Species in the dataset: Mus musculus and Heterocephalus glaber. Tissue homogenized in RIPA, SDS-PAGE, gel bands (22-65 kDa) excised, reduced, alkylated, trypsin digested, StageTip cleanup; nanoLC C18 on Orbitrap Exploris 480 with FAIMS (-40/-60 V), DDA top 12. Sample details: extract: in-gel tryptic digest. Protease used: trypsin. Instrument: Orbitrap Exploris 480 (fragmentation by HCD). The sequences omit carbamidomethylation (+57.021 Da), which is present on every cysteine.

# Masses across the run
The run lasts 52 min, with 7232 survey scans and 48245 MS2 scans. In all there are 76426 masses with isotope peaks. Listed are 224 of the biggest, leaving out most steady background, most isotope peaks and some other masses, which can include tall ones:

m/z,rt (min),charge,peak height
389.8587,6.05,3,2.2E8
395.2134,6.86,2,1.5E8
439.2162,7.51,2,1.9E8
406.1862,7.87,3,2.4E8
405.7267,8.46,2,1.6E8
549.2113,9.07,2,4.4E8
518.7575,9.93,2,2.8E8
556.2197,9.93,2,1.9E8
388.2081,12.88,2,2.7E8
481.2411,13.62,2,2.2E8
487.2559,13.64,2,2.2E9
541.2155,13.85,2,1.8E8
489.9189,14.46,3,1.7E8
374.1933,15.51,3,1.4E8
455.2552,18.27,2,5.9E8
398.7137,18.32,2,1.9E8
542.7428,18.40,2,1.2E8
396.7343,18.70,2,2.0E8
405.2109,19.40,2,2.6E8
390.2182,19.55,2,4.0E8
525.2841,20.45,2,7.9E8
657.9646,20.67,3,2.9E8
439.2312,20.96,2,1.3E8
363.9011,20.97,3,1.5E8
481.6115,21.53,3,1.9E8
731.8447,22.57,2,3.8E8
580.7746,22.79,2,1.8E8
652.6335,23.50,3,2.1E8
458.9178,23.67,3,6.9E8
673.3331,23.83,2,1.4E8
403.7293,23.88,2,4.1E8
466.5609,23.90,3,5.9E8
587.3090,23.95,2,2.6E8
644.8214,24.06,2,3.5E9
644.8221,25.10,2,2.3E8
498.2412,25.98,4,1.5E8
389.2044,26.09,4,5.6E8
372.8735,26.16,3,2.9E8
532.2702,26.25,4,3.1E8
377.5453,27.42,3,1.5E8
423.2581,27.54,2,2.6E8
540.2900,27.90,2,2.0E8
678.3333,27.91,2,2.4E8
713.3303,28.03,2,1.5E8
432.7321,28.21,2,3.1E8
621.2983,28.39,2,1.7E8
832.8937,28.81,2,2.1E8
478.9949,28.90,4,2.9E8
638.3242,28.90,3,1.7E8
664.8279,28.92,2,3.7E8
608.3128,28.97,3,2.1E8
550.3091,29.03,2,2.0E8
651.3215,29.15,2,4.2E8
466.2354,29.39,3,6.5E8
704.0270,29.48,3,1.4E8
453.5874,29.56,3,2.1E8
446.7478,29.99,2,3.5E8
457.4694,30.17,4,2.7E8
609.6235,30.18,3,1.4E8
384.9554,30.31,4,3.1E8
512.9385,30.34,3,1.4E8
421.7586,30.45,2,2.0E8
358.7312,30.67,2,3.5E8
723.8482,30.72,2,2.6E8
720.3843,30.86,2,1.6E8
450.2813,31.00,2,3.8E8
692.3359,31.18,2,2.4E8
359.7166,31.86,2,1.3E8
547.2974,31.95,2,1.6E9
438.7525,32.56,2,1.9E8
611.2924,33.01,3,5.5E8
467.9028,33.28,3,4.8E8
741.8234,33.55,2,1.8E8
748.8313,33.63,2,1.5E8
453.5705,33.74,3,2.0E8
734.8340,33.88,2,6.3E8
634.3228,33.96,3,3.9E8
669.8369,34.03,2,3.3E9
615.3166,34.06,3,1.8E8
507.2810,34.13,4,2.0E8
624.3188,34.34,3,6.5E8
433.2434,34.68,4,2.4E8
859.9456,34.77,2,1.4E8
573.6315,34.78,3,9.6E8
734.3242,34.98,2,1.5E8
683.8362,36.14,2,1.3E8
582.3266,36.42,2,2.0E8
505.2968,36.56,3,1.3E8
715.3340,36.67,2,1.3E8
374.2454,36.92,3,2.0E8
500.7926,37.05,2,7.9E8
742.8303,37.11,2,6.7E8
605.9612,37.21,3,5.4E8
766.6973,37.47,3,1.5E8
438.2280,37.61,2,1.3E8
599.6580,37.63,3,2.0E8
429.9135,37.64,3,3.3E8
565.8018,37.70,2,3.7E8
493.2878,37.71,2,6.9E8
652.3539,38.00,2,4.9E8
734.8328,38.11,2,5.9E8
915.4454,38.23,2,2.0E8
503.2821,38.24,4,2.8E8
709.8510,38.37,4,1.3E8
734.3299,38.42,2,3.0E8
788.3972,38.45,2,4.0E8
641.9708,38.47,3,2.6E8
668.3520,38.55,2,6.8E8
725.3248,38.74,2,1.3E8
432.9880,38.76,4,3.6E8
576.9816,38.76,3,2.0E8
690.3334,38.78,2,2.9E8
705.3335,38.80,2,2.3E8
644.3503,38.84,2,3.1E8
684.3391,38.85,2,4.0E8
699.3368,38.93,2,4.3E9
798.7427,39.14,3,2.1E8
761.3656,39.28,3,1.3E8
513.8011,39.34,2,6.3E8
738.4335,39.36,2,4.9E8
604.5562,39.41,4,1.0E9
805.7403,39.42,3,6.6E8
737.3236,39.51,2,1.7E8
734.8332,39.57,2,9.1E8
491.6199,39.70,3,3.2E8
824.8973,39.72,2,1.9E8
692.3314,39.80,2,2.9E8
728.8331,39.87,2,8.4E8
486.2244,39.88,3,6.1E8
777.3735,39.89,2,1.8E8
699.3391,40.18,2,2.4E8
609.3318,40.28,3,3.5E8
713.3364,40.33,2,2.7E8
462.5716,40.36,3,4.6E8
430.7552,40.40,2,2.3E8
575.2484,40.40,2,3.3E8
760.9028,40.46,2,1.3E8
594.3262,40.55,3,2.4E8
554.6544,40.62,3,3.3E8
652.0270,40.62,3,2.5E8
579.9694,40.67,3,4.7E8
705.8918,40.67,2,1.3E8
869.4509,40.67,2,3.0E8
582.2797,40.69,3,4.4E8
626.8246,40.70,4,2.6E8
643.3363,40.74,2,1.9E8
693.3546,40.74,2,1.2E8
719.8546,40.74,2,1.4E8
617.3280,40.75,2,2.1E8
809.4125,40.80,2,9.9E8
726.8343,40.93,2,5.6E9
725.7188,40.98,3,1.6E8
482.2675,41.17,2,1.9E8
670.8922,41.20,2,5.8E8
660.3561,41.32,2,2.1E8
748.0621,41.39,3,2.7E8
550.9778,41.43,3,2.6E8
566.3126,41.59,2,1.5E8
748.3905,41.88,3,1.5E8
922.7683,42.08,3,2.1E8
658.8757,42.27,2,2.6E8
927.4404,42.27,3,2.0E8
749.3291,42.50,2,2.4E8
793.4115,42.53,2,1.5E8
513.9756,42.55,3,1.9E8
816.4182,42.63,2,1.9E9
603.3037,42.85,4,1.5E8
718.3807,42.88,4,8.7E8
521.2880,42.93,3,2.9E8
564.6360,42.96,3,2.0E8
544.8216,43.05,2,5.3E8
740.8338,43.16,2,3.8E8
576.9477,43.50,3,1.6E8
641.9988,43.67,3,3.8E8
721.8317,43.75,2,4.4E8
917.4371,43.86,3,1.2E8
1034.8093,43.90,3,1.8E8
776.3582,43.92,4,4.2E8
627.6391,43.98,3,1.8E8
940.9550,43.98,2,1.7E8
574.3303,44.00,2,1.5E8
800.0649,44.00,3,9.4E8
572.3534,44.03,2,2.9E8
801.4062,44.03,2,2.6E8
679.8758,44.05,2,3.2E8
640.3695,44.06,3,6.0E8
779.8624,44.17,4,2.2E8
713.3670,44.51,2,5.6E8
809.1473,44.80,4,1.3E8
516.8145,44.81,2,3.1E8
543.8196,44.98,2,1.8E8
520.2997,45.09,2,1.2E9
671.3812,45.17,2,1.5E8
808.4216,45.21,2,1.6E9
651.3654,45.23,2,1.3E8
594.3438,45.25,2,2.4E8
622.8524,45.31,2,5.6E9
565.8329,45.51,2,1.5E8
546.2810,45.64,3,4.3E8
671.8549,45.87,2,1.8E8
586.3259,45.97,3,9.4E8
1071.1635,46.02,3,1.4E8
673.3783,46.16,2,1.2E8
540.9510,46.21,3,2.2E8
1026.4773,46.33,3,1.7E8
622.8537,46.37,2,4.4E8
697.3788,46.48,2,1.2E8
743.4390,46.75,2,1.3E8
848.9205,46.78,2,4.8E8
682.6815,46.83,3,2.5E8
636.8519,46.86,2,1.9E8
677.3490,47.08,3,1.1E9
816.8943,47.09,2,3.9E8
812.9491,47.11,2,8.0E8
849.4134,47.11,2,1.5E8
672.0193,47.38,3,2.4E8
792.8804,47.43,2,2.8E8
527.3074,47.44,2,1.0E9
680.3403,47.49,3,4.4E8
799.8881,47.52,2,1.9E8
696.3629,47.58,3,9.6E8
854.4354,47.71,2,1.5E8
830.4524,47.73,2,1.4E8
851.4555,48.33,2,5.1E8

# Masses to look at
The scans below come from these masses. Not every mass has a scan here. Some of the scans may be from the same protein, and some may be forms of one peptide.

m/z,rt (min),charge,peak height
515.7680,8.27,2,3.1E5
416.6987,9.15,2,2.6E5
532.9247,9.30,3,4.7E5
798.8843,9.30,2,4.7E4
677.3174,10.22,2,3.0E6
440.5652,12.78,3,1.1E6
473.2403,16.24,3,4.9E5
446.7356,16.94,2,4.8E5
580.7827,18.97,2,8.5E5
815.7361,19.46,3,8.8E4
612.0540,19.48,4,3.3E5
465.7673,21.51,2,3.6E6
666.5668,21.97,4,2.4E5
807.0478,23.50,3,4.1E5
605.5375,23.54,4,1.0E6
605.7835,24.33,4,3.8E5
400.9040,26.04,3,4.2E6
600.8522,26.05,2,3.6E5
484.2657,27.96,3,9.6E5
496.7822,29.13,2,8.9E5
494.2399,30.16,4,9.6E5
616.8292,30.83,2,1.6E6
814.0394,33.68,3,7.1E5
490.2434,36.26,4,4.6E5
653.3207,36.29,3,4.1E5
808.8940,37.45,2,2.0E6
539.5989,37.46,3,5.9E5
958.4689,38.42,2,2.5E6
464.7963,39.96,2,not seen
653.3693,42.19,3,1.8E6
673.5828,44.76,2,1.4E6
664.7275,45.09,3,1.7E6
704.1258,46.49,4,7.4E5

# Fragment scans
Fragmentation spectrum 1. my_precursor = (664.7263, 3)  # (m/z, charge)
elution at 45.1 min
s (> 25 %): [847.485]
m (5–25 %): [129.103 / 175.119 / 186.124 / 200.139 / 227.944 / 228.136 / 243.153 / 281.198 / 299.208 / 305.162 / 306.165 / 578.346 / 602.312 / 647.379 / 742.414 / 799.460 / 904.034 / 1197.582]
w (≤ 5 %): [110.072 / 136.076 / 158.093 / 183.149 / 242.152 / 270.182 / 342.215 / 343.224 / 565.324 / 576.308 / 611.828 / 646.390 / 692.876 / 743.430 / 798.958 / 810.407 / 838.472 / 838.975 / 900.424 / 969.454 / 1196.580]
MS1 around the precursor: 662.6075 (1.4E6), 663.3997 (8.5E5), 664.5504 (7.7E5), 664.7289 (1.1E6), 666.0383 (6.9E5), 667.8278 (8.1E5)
Best candidate: GKLPIVNDRDELVAIIAR, very likely, 90%
What each peak is: y15 2+ = 847.485, b2 = 186.124, y16 2+ = 904.034, b3 = 299.208, b3-H2O = 281.198, y1 = 175.119, y13 2+ = 742.414, y10 2+ = 578.346, y14 2+ M+1 = 799.460, y15-NH3 2+ = 838.975, y14 2+ = 798.958, y3-NH3 = 342.215, y12 2+ = 692.876, y15 3+ = 565.324, y1-NH3 = 158.093, y15-H2O 2+ = 838.472

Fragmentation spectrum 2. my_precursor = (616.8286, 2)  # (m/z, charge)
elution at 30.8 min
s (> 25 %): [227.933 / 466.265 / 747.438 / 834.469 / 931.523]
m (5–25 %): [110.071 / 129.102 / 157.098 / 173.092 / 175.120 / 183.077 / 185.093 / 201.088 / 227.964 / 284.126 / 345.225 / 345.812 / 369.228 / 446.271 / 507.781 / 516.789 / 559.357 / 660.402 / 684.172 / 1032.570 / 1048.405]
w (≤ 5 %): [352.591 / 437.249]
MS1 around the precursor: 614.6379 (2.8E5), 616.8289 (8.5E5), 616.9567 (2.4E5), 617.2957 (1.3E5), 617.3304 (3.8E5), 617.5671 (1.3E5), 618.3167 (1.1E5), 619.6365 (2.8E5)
Best candidate: EATPSSTLTGIR, near certain, 99%
What each peak is: y9 = 931.523, y8 = 834.469, y9 2+ = 466.265, y7 = 747.438, b2 = 201.088, y6 = 660.402, y5 = 559.357, y4 = 446.271, y3 = 345.225, a2 = 173.092, b3-H2O = 284.126, y1 = 175.120, y10-H2O 2+ = 507.781, b2-H2O = 183.077, internal-PS = 185.093, y10 2+ = 516.789, y10 = 1032.570, internal-PS-CO = 157.098

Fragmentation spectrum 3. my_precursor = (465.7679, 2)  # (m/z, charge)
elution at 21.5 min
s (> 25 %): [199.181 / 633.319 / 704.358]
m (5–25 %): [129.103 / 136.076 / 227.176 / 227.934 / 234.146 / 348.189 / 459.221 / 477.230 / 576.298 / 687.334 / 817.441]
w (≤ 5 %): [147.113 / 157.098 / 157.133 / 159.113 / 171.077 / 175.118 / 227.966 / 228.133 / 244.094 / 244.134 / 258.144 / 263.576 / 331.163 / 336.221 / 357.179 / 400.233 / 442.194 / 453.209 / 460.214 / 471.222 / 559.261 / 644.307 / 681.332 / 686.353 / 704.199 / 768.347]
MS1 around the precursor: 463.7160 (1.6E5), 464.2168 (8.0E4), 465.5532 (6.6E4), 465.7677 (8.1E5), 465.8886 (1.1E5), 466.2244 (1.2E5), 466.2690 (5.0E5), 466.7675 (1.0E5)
Best candidate: ILNLSGGEK, likely, 80%
What each peak is: y7 = 704.358, a2 = 199.181, b2 = 227.176, y8 = 817.441, y5 = 477.230, y1-H2O = 129.103, y5-H2O = 459.221, y7-NH3 = 687.334, y1 = 147.113, y7-H2O = 686.353, internal-LN = 228.133, internal-GGE = 244.094, y2-H2O = 258.144

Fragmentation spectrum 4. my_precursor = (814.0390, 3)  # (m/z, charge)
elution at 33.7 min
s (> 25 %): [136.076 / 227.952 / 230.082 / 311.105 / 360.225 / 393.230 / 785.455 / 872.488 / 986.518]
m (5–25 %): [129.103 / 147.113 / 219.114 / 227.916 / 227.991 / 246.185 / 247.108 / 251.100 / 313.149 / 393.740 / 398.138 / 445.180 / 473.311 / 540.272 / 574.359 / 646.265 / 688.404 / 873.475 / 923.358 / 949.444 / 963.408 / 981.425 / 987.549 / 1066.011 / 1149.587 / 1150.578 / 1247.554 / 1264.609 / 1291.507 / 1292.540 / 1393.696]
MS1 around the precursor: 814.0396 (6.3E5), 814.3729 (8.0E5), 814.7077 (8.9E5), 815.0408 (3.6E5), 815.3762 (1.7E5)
Best candidate: YM[+15.9949]SFTDKSAEDYNSPNTLNVK, near certain, 99%
What each peak is: y7 = 785.455, imm Y = 136.076, y8 = 872.488, b2 = 311.105, y9 = 986.518, y7 2+ = 393.230, y3 = 360.225, y4 = 473.311, y6 = 688.404, y1-H2O = 129.103, y1 = 147.113, b5 = 646.265, internal-PNT = 313.149, y5 = 574.359, b3 = 398.138, b11 = 1291.507, y10 = 1149.587, b2-CH4SO = 247.108, y11 = 1264.609, y2 = 246.185

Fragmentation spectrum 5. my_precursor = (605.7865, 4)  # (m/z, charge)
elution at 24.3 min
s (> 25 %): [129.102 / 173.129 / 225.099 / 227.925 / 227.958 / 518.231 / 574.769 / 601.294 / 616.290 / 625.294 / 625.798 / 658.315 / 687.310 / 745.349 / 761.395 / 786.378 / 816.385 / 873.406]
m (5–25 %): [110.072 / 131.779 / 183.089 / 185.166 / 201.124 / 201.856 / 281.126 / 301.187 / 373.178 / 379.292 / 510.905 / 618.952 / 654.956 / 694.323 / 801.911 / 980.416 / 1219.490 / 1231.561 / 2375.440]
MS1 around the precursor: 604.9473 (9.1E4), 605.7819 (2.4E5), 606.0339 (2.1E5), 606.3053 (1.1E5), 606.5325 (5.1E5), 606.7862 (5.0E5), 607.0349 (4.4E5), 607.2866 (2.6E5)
Best candidate: SHTSEGAHLDITPNSGASGN[+0.9840]NAGPK, toss-up, 50%; else SHTSEGAHLDITPNSGASGNN[+0.9840]AGPK, toss-up, 40%
What each peak is, assuming the first: y8 = 745.349, b2 = 225.099, y7 = 658.315, b12-H2O 2+ = 616.290, b12 2+ M+1 = 625.798, b12 2+ = 625.294, b10 2+ = 518.231, y6 = 601.294, y1-H2O = 129.102, b11 2+ = 574.769, y10 = 873.406, y9 = 816.385, y3 = 301.187, y8 2+ = 373.178, b12-H2O = 1231.561, imm H = 110.072

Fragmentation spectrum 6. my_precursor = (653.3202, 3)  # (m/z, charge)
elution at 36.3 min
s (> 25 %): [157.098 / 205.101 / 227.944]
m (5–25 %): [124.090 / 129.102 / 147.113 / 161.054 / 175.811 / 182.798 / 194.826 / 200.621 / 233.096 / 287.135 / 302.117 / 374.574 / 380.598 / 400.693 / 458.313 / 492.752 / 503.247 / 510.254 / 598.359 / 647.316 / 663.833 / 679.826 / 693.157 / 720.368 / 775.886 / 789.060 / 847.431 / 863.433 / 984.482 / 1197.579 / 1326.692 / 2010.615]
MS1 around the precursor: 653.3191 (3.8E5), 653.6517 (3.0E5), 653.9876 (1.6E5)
Best candidate: TMSAQIEGGVHSLHSFEK, near certain, 99%
What each peak is: a2 = 205.101, internal-GV = 157.098, y16 2+ = 863.433, internal-SAQ = 287.135, y7 = 847.431, b2 = 233.096, y14-NH3 2+ = 775.886, y13 2+ = 720.368, y5 = 647.316, y12 2+ = 663.833, y4 = 510.254, y8 = 984.482, b3-H2O = 302.117, y1-H2O = 129.102, y1 = 147.113, y8 2+ = 492.752

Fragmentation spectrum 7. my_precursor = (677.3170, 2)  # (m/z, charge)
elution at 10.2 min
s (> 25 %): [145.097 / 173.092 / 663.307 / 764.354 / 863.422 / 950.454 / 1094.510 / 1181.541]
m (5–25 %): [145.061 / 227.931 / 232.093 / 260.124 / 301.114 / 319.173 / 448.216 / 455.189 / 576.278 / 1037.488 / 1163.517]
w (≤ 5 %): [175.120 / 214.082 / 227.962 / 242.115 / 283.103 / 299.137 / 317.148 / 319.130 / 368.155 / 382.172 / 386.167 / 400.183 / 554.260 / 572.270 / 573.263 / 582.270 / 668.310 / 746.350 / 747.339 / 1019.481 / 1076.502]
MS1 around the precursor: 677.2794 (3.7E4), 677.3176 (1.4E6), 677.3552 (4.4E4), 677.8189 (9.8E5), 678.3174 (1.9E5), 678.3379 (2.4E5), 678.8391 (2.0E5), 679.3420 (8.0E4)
Best candidate: TASGSSVTSQEGSR, near certain, 99%
What each peak is: y7 = 764.354, y12 = 1181.541, y9 = 950.454, a2 = 145.097, y6 = 663.307, y8 = 863.422, y11 = 1094.510, b2 = 173.092, y10 = 1037.488, y3 = 319.173, y5 = 576.278, y4 = 448.216, internal-SGS = 232.093, internal-SG = 145.061, b3 = 260.124, b5-H2O = 386.167, y7-H2O = 746.350, b4-H2O = 299.137, y12-H2O 2+ = 582.270, precursor-H2O 2+ = 668.310, b7-H2O = 572.270, y11-H2O = 1076.502, b4 = 317.148, b3-H2O = 242.115, internal-SGS-H2O = 214.082, y10-H2O = 1019.481, y1 = 175.120

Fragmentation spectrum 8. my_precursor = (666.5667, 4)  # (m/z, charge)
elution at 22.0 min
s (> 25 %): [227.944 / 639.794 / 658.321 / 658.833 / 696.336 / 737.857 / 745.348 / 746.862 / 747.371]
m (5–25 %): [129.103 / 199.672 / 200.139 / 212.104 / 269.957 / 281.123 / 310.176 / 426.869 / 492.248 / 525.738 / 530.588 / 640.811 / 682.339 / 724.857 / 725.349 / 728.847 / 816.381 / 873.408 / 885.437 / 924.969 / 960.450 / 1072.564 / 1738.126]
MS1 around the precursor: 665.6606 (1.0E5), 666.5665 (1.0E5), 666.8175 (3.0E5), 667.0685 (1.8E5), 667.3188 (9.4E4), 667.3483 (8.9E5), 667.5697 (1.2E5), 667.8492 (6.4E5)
Best candidate: SRSHTSEGAHLDITPNSGASGNN[+0.9840]AGPK, toss-up, 45%; else SRSHTSEGAHLDITPNSGASGN[+0.9840]NAGPK, toss-up, 40%
What each peak is, assuming the first: b12 2+ = 639.794, y8 = 745.348, b14-H2O 2+ = 737.857, b13 2+ = 696.336, y7 = 658.321, b14 2+ = 746.862, y10 = 873.408, b10 2+ = 525.738, y9 = 816.381, internal-PN = 212.104, y1-H2O = 129.103, b15 3+ = 530.588, b12 3+ = 426.869, y11 = 960.450

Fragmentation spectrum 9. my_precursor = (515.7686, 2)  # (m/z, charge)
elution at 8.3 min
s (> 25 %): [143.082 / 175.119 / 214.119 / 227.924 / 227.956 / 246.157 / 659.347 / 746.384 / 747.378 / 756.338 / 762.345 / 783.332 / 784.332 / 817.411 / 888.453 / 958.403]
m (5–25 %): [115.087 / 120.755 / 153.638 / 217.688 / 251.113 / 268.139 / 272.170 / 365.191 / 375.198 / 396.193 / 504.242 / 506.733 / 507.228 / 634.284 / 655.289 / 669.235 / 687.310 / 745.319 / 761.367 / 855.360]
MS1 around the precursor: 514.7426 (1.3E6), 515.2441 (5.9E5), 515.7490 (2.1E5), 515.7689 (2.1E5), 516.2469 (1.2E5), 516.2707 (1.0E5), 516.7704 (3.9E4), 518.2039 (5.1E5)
Best candidate: AAAASGTTQPR, near certain, 99%
What each peak is: y7 = 746.384, y6 = 659.347, b2 = 143.082, y8 = 817.411, b3 = 214.119, y1 = 175.119, y9 = 888.453, y2 = 272.170, a2 = 115.087

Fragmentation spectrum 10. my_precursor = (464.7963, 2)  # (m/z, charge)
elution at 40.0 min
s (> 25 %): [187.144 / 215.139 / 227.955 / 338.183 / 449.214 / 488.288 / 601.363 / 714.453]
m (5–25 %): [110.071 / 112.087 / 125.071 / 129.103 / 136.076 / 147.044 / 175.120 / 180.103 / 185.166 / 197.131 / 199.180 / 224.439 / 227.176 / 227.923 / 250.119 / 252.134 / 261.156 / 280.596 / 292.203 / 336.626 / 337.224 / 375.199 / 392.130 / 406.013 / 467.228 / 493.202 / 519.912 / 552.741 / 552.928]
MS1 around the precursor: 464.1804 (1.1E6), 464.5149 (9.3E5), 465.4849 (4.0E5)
Best candidate: TLLLLNNK, near certain, 99%
What each peak is: a2 = 187.144, y6 = 714.453, y5 = 601.363, y4 = 488.288, b2 = 215.139, y3 = 375.199, y1-H2O = 129.103, internal-LL-CO = 199.180, internal-LL = 227.176, y2 = 261.156, b2-H2O = 197.131

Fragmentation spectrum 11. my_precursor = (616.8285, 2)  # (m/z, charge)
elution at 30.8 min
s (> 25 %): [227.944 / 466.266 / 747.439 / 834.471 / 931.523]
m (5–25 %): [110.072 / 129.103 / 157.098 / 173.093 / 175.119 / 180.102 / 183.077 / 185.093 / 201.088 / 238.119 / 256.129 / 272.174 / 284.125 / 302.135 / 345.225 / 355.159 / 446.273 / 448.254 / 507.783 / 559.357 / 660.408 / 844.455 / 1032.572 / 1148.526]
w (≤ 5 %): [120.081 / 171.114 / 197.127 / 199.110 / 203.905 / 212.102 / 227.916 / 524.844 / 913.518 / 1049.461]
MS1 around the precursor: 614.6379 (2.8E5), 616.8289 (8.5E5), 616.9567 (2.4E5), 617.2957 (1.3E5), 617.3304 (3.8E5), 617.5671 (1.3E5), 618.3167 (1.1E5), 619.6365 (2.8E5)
Same precursor as scan 2 and at about the same time. The peaks in common include scan 2's y4, y5, y6, y7, y8, y9, y9 2+ and y10.
Best candidate: EATPSSTLTGIR, near certain, 99%
What each peak is: y9 = 931.523, y8 = 834.471, y9 2+ = 466.266, y7 = 747.439, b2 = 201.088, a2 = 173.093, b3-H2O = 284.125, y6 = 660.408, y10-H2O 2+ = 507.783, y5 = 559.357, y4 = 446.273, y1 = 175.119, internal-PS-CO = 157.098, y3 = 345.225, internal-PS = 185.093, y10 = 1032.572, b2-H2O = 183.077, b3 = 302.135, y9-H2O = 913.518, internal-TP = 199.110, internal-GI = 171.114

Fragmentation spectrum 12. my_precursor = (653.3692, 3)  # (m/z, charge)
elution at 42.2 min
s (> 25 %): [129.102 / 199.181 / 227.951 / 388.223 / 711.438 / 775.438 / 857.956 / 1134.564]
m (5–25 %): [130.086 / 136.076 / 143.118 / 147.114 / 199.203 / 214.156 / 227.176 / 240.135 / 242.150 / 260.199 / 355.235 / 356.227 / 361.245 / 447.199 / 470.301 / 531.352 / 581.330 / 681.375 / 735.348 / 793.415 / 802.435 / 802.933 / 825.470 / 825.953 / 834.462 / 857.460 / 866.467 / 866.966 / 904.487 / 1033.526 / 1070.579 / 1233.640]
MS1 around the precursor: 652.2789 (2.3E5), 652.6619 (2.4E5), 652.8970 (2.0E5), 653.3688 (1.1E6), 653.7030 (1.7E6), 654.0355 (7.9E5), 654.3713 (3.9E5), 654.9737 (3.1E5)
Best candidate: LIQLEKVTEEPM[+15.9949]GITLK, near certain, 99%
What each peak is: a2 = 199.181, y7 = 775.438, y1-H2O = 129.102, y7 2+ = 388.223, y7-CH4SO = 711.438, y15-NH3 2+ = 857.956, y10 = 1134.564, b2 = 227.176, y5 = 531.352, y10-CH4SO = 1070.579, internal-IQ = 242.150, y3 = 361.245, b3 = 355.235, y11 = 1233.640, y15-H2O 2+ = 857.460, y1 = 147.114, y8 = 904.487, y15 2+ M+1 = 866.966, y1-NH3 = 130.086, internal-IQ-CO = 214.156, y12 2+ = 681.375, y9 = 1033.526, y14 2+ M+1 = 802.933, y7-CH4SO 2+ = 356.227, internal-LEKV = 470.301, y15-CH4SO 2+ = 834.462, y15 2+ = 866.467, y14 2+ = 802.435, y2 = 260.199

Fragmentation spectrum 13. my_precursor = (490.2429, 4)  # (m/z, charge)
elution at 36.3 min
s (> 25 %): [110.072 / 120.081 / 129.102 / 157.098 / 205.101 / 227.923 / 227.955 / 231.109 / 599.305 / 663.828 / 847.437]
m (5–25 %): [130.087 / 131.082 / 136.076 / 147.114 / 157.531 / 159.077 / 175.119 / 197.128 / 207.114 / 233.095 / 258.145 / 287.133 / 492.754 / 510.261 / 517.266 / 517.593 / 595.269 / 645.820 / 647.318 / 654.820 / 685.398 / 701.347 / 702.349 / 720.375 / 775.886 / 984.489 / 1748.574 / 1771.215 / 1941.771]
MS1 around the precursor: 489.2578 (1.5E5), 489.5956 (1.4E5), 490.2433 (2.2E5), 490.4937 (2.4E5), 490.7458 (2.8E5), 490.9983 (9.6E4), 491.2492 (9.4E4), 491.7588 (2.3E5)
Same neutral mass as scan 6, at another charge and at about the same time. Recurring here: that scan's y1, y4, y5, y7, y8, y8 2+, y12 2+ and y13 2+.
Best candidate: TMSAQIEGGVHSLHSFEK, near certain, 99%
What each peak is: a2 = 205.101, internal-GV = 157.098, imm F = 120.081, y11 2+ = 599.305, y7 = 847.437, imm H = 110.072, y1-H2O = 129.102, y12 2+ = 663.828, y13 2+ = 720.375, y1 = 147.114, y14-NH3 2+ = 775.886, internal-SA-CO = 131.082, y12-H2O 2+ = 654.820, internal-SA = 159.077, b2 = 233.095, y8 2+ = 492.754, y8 = 984.489, y5 = 647.318, y1-NH3 = 130.087, y4 = 510.261, y2-H2O = 258.145

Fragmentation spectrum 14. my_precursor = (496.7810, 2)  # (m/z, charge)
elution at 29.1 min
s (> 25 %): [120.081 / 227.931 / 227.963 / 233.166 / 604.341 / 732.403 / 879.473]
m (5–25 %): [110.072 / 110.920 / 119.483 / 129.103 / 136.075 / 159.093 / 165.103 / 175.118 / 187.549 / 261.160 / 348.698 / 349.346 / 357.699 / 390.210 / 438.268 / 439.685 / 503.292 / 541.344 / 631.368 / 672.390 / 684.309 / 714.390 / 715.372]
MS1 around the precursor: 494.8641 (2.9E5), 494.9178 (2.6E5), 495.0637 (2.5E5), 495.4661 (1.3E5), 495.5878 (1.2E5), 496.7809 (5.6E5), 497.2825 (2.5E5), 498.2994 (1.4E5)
Best candidate: IFQTLNRT, near certain, 99%
What each peak is: y6 = 732.403, y5 = 604.341, imm F = 120.081, y7 = 879.473, a2 = 233.166, y6-NH3 = 715.372, y4 = 503.292, y6-H2O = 714.390, y6-H2O 2+ = 357.699, y3 = 390.210, b2 = 261.160

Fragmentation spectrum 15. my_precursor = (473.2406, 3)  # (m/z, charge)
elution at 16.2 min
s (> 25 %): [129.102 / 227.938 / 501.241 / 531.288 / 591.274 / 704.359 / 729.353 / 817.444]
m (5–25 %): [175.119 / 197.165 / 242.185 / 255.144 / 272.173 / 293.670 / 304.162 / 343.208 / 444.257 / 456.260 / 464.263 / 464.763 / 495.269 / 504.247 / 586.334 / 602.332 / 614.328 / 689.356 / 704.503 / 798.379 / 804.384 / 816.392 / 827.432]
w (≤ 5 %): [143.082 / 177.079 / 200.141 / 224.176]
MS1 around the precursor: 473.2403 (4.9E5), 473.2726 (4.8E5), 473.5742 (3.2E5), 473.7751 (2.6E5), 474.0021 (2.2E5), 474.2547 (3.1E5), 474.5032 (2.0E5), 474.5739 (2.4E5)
Best candidate: TRDAGIDSASTAPR, near certain, 99%
What each peak is: b5 = 501.241, y5 = 531.288, b7 = 729.353, b6 = 614.328, y1 = 175.119, y4 = 444.257, a6 = 586.334, b8-H2O = 798.379, y3 = 343.208, y6 = 602.332, y7 = 689.356, b8 = 816.392, y2 = 272.173, y2-NH3 = 255.144, y8 = 804.384

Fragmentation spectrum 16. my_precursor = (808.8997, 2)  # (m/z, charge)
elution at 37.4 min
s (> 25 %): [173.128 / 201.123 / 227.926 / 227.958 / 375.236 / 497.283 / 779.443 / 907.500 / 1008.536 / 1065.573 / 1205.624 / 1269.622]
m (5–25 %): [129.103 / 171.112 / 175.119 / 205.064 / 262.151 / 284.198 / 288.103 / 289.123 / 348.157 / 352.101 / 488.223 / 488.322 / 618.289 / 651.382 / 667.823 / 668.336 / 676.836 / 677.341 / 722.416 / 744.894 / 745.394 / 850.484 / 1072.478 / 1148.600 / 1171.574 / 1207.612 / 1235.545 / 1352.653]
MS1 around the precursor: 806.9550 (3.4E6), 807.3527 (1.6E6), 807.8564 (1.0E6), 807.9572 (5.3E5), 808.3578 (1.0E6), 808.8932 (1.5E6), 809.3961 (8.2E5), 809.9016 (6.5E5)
Best candidate: SIM[+15.9949]GM[+15.9949]GTGAGAYILSR, very likely, 90%
What each peak is: y9 = 907.500, y11 = 1065.573, y7 = 779.443, y13-CH4SO = 1205.624, a2 = 173.128, y10 = 1008.536, b2 = 201.123, y3 = 375.236, y13 = 1269.622, y5 = 651.382, y4 = 488.322, internal-M[+15.9949]G = 205.064, y2 = 262.151, y8 = 850.484, y1 = 175.119, b3 = 348.157, internal-M[+15.9949]GM[+15.9949] = 352.101, y12-CH4SO = 1148.600, y6 = 722.416
Likely co-fragmented peptide: VALVYGQM[+15.9949]NEPPGAR/2 at m/z 809.41, with b2 = 171.112, b3 = 284.198, y5 = 497.283, y10 = 1072.478, y11 = 1235.545

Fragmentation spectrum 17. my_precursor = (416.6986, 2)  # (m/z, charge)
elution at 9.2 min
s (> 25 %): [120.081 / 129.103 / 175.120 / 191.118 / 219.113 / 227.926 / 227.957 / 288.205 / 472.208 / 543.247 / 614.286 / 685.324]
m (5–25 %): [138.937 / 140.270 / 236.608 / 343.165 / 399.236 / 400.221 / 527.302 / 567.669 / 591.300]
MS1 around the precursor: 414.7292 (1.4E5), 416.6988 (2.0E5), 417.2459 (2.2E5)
Best candidate: FAAAHCR, near certain, 99%
What each peak is: y5 = 614.286, imm F = 120.081, y1 = 175.120, y3 = 472.208, b2 = 219.113, y4 = 543.247, y6 = 685.324, a2 = 191.118, y6 2+ = 343.165

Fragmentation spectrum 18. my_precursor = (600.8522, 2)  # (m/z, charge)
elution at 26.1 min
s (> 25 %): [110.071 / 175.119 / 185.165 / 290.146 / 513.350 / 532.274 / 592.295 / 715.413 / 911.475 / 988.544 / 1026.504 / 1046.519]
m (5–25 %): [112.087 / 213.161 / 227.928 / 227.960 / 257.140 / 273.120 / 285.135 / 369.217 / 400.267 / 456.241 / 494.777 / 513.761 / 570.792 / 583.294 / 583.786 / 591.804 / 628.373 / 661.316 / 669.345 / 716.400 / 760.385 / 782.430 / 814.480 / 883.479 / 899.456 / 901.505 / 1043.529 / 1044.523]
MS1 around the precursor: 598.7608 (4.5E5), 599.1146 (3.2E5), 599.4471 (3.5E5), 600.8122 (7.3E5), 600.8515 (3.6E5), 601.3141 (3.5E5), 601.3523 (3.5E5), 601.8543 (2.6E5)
Best candidate: LVSSVSDLPKR, near certain, 99%
What each peak is: y9 = 988.544, y1 = 175.119, a2 = 185.165, y6 = 715.413, y4 = 513.350, b2 = 213.161, y8 = 901.505, y9 2+ = 494.777, y3 = 400.267, y7 = 814.480, imm R-NH3 = 112.087, y5 = 628.373, b4-H2O = 369.217

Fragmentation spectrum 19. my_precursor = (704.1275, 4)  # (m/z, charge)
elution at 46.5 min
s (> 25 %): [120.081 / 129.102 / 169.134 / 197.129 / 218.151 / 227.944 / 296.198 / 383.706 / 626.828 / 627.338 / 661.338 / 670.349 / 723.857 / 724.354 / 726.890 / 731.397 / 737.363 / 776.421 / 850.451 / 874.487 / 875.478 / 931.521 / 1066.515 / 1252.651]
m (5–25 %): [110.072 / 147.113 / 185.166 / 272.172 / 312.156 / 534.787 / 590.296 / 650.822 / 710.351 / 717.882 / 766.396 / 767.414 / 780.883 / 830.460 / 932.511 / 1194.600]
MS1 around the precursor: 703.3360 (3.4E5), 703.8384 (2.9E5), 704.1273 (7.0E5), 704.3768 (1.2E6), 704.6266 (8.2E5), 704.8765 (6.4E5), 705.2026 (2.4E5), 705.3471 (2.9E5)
Best candidate: KFEQGFITDPVVLSPSHTVGDVLEAK, near certain, 99%
What each peak is: b6 = 737.363, b9 = 1066.515, y13 2+ = 670.349, y15 2+ = 776.421, y12 2+ = 626.828, imm F = 120.081, y14 2+ = 726.890, internal-PV = 197.129, internal-PV-CO = 169.134, y12 = 1252.651, y1-H2O = 129.102, b7 = 850.451, y2 = 218.151, internal-PVV = 296.198, y7 = 731.397, y9 = 931.521, y17 2+ = 874.487, y13-H2O 2+ = 661.338, y14-H2O 2+ = 717.882, y15-H2O 2+ = 767.414, y8 = 830.460, imm H = 110.072, b5 = 590.296, y1 = 147.113, internal-DPV = 312.156, y10 2+ = 534.787

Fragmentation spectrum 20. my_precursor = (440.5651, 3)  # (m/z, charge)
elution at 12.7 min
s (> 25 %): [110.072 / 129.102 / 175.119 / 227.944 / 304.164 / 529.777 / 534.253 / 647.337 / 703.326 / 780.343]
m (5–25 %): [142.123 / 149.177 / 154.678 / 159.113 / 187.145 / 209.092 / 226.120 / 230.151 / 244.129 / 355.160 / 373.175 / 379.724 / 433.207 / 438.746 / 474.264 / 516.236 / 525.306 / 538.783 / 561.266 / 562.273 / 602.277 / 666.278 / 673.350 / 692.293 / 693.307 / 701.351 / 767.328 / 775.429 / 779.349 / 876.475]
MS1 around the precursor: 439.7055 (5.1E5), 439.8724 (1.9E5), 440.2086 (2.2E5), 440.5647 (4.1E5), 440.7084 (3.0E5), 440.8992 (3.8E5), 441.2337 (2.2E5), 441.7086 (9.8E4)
Best candidate: DKEATKLTEER, near certain, 99%
What each peak is: y4 = 534.253, y5 = 647.337, y9-H2O 2+ = 529.777, y1 = 175.119, y2 = 304.164, y3 = 433.207, y9 2+ = 538.783, b2-H2O = 226.120, y7 = 876.475, y8 2+ = 474.264, b2 = 244.129, y7 2+ = 438.746, b6 = 673.350, y6 = 775.429, y4-H2O = 516.236, internal-TK = 230.151, b3 = 373.175, b3-H2O = 355.160

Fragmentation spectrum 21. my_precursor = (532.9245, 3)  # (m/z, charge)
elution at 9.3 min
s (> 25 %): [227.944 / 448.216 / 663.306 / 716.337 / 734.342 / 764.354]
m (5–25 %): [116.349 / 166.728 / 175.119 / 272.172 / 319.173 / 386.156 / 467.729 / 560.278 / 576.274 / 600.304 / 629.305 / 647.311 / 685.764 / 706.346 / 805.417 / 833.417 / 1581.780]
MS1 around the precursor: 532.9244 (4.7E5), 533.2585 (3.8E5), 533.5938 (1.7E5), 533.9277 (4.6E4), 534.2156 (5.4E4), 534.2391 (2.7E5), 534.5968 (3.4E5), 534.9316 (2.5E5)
Compared with scan 7, the neutral mass is about 243.13 Da heavier. Recurring here: that scan's y1, y3, y4, y5, y6 and y7. Shifted by that mass: that scan's b4 to 560.278 (b6 here).
Best candidate: SRTASGSSVTSQEGSR, near certain, 99%
What each peak is: y7 = 764.354, b8 = 734.342, b8-H2O = 716.337, y6 = 663.306, y4 = 448.216, y5 = 576.274, a8 = 706.346, b9 = 833.417, y3 = 319.173, b7 = 647.311, a9 = 805.417, b6 = 560.278, b7-H2O = 629.305, y1 = 175.119, b10 2+ = 467.729

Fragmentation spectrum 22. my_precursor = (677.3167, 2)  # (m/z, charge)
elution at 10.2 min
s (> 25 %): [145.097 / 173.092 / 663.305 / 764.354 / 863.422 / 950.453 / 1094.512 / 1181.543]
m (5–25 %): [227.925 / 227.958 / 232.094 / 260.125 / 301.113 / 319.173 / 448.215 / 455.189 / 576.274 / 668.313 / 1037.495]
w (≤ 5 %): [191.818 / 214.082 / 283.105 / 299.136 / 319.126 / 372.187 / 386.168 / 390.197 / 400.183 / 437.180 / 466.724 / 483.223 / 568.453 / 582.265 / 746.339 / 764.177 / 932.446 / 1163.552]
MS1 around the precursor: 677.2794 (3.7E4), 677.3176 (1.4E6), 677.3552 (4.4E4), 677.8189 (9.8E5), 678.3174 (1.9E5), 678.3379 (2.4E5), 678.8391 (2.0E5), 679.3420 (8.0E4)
Same precursor as scan 7 and at about the same time. Recurring here: scan 7's y5, y6, y7, y8, y9, y10, y11 and y12.
Best candidate: TASGSSVTSQEGSR, near certain, 99%
What each peak is: y7 = 764.354, y12 = 1181.543, y9 = 950.453, y6 = 663.305, y8 = 863.422, a2 = 145.097, y11 = 1094.512, b2 = 173.092, y10 = 1037.495, y5 = 576.274, y3 = 319.173, y4 = 448.215, b3 = 260.125, internal-SGS = 232.094, precursor-H2O 2+ = 668.313, b4-H2O = 299.136, internal-SGSS = 319.126, y9-H2O = 932.446, y7-H2O = 746.339, internal-SGS-H2O = 214.082, y12-H2O 2+ = 582.265, b5-H2O = 386.168, y9-H2O 2+ = 466.724

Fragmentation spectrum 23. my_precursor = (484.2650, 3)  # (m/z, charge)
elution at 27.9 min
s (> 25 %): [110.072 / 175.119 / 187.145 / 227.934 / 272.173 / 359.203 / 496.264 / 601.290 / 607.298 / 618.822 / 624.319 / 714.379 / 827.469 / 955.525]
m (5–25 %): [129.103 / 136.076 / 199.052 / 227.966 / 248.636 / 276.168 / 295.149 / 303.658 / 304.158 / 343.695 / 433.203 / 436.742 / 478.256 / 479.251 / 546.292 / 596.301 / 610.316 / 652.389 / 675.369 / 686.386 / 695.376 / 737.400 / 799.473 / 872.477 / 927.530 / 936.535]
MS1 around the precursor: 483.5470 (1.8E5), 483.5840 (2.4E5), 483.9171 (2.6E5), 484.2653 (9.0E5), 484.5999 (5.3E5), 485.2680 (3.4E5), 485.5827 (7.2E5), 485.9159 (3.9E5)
Best candidate: TLDRDLLQHSPR, near certain, 99%
What each peak is: y4 = 496.264, b6 = 714.379, b7 = 827.469, y3 = 359.203, y5 = 624.319, imm H = 110.072, b5 = 601.290, a2 = 187.145, b8 = 955.525, y1 = 175.119, y10 2+ = 618.822, y2 = 272.173, y5-NH3 = 607.298, y4 2+ = 248.636, y10-NH3 2+ = 610.316, b8 2+ = 478.256, y11 2+ = 675.369, a6 = 686.386, a7 = 799.473, a8 = 927.530, y5-H2O 2+ = 303.658, y6 = 737.400

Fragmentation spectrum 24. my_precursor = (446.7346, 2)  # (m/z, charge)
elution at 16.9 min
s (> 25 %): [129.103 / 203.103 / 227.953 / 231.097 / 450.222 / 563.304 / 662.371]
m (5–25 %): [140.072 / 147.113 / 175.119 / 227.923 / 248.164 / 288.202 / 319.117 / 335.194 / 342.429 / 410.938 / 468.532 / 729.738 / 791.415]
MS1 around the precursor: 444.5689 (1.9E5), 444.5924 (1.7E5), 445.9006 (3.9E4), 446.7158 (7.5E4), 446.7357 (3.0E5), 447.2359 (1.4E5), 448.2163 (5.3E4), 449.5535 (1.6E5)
Best candidate: TEVLDSTK, near certain, 99%
What each peak is: y6 = 662.371, y5 = 563.304, a2 = 203.103, b2 = 231.097, y4 = 450.222, y1-H2O = 129.103, y7 = 791.415, y2 = 248.164, y1 = 147.113, y3 = 335.194

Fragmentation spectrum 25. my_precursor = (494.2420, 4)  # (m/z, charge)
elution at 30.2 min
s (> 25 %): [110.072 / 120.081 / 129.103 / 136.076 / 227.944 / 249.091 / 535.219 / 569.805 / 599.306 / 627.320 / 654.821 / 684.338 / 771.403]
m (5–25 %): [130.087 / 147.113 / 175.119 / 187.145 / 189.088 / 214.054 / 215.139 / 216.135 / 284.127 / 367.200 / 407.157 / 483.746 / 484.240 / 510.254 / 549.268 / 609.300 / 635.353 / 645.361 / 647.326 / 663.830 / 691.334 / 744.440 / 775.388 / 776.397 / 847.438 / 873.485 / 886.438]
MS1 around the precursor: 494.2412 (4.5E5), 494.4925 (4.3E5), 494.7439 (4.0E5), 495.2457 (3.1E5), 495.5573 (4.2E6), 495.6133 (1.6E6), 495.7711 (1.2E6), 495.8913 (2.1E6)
Against scan 13, the neutral mass is about 16.00 Da heavier. Recurring here: scan 13's y1, y4, y5, y7, y11 2+ and y12 2+. Moved by the same mass: that scan's b2 to 249.091.
Best candidate: TM[+15.9949]SAQIEGGVHSLHSFEK, near certain, 99%
What each peak is: y1-H2O = 129.103, y11 2+ = 599.306, imm F = 120.081, imm H = 110.072, b5 = 535.219, b2 = 249.091, y12-H2O 2+ = 654.821, y7 = 847.438, y1 = 147.113, y1-NH3 = 130.087, y12 2+ = 663.830, b4 = 407.157, y4 = 510.254, y14-H2O 2+ = 775.388, y5 = 647.326, y8-NH3 2+ = 484.240, y8-H2O 2+ = 483.746

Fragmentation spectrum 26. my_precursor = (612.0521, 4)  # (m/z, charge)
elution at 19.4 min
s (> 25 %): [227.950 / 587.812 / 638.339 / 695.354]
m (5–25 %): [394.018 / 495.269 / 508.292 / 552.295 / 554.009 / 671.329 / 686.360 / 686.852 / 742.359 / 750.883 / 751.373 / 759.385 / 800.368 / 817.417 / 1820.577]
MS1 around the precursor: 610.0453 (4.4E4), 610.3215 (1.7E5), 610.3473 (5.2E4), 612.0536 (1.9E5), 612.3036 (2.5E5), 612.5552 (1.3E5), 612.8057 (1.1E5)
Best candidate: TPTIEEEQQNTANAQHQPPRR, very likely, 90%
What each peak is: y12 2+ = 695.354, y10 2+ = 587.812, y11 2+ = 638.339, y12-NH3 2+ = 686.852, y9 2+ = 552.295, b7 = 800.368, y13-NH3 2+ = 750.883, b6 = 671.329, y4-NH3 = 508.292, y13 2+ = 759.385, y8 2+ = 495.269, y12-H2O 2+ = 686.360

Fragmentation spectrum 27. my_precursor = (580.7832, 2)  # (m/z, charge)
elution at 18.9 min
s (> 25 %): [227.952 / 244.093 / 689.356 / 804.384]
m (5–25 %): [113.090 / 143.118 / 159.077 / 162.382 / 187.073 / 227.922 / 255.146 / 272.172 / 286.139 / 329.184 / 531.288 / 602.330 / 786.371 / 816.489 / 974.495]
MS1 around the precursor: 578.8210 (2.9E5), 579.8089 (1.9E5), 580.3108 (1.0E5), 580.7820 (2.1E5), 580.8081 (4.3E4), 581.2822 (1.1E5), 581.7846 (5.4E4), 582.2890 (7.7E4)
Against scan 15, this peptide measures about 257.15 Da lighter. Shared peaks include scan 15's y2, y5, y6, y7 and y8. Moved by the same mass: scan 15's b5 to 244.093 (b3 here).
Best candidate: DAGIDSASTAPR, near certain, 99%
What each peak is: y8 = 804.384, y7 = 689.356, b3 = 244.093, y10 = 974.495, a2 = 159.077, b2 = 187.073, y5 = 531.288, y6 = 602.330, y2 = 272.172, y2-NH3 = 255.146, y8-H2O = 786.371, internal-GID = 286.139

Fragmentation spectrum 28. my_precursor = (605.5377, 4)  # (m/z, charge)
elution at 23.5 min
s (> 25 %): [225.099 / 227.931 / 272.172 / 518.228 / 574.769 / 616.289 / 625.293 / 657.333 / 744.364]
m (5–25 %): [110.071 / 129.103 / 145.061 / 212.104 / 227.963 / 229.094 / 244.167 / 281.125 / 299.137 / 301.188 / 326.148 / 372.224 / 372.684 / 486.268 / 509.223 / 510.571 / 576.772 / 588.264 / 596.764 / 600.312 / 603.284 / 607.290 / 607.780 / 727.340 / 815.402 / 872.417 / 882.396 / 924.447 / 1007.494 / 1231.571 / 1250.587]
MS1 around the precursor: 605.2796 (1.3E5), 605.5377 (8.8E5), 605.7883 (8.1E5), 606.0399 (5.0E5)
Best candidate: SHTSEGAHLDITPNSGASGNNAGPK, near certain, 99%
What each peak is: y8 = 744.364, b12 2+ = 625.293, b12-H2O 2+ = 616.289, b10 2+ = 518.228, y7 = 657.333, b2 = 225.099, b11 2+ = 574.769, y9 = 815.402, y1-H2O = 129.103, y3 = 301.188, internal-PN = 212.104, y10 = 872.417, b19 3+ = 607.290, b10-H2O 2+ = 509.223, internal-PNS-H2O = 281.125, internal-NN = 229.094, y6 = 600.312, y5 = 486.268, imm H = 110.071, y8-NH3 = 727.340, internal-PNS = 299.137, y8 2+ = 372.684, b3 = 326.148, y13-H2O 2+ = 576.772, y2 = 244.167, internal-SG = 145.061, y4 = 372.224, b12-H2O = 1231.571, b18 3+ = 588.264

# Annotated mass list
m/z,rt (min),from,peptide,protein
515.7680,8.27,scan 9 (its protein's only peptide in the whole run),AAAASGTTQPR,NAC-alpha domain-containing protein 1 (G5BIL7) (rests on one peptide)
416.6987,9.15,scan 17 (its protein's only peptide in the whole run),FAAAHCR,PDHA1 (rests on one peptide)
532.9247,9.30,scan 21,SRTASGSSVTSQEGSR,Ndrg1
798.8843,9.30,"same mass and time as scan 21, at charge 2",SRTASGSSVTSQEGSR,Ndrg1
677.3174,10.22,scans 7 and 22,TASGSSVTSQEGSR,Ndrg1
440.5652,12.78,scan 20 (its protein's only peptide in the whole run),DKEATKLTEER,Fyn (rests on one peptide)
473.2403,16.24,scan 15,TRDAGIDSASTAPR,Oxr1
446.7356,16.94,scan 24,TEVLDSTK,UQCRFS1
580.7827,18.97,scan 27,DAGIDSASTAPR,Oxr1
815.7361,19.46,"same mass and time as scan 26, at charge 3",TPTIEEEQQNTANAQHQPPRR,Oxr1
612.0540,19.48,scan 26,TPTIEEEQQNTANAQHQPPRR,Oxr1
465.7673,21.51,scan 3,ILNLSGGEK (uncertain),-
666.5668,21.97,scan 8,SRSHTSEGAHLDITPNSGASGNN[+0.9840]AGPK (site uncertain),Ndrg1
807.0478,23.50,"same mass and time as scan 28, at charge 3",SHTSEGAHLDITPNSGASGNNAGPK,Ndrg1
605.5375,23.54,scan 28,SHTSEGAHLDITPNSGASGNNAGPK,Ndrg1
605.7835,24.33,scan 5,SHTSEGAHLDITPNSGASGN[+0.9840]NAGPK (site uncertain),Ndrg1
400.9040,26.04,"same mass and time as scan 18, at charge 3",LVSSVSDLPKR,HMGCS2
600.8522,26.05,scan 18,LVSSVSDLPKR,HMGCS2
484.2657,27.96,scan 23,TLDRDLLQHSPR,Lrtm2
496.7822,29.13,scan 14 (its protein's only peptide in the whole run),IFQTLNRT,Ubac1 (rests on one peptide)
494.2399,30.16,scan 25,TM[+15.9949]SAQIEGGVHSLHSFEK,Impdh1
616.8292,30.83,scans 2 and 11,EATPSSTLTGIR,Oxr1
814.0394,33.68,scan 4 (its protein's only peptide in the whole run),YM[+15.9949]SFTDKSAEDYNSPNTLNVK,Pak1 (rests on one peptide)
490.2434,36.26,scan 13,TMSAQIEGGVHSLHSFEK,Impdh1
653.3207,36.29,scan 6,TMSAQIEGGVHSLHSFEK,Impdh1
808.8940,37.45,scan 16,SIM[+15.9949]GM[+15.9949]GTGAGAYILSR,Ndrg1
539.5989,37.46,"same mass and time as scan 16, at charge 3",SIM[+15.9949]GM[+15.9949]GTGAGAYILSR,Ndrg1
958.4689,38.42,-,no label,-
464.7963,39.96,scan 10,TLLLLNNK,Lrtm2
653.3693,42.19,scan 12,LIQLEKVTEEPM[+15.9949]GITLK,MPP1
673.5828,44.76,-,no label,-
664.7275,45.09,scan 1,GKLPIVNDRDELVAIIAR,Impdh1
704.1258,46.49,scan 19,KFEQGFITDPVVLSPSHTVGDVLEAK,Impdh1

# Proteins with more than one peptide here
- Scans 1, 6, 13, 19 and 25: 3 peptides of Inosine-5'-monophosphate dehydrogenase (Impdh1, A0AAX6R7I1, Heterocephalus glaber). These scans cover residues 166-191, 264-281 and 551-568 of its 571 residues.
- Scans 2, 11, 15, 26 and 27: 4 peptides of Oxidation resistance protein 1 (Oxr1, A0AAX6PEN5, Heterocephalus glaber). These scans cover residues 44-64, 184-195 and 316-329 of its 870 residues.
- Scans 5, 7, 8, 16, 21, 22 and 28: 5 peptides of Protein NDRG1 (Ndrg1, A0AAX6NVQ9, Heterocephalus glaber). These scans cover residues 133-148, 326-341 and 352-378 of its 384 residues.
- Scans 10 and 23: 2 peptides of Leucine-rich repeat and transmembrane domain-containing protein 2 (Lrtm2, A0AAX6QN69, Heterocephalus glaber). These scans cover residues 66-73 and 124-135 of its 364 residues.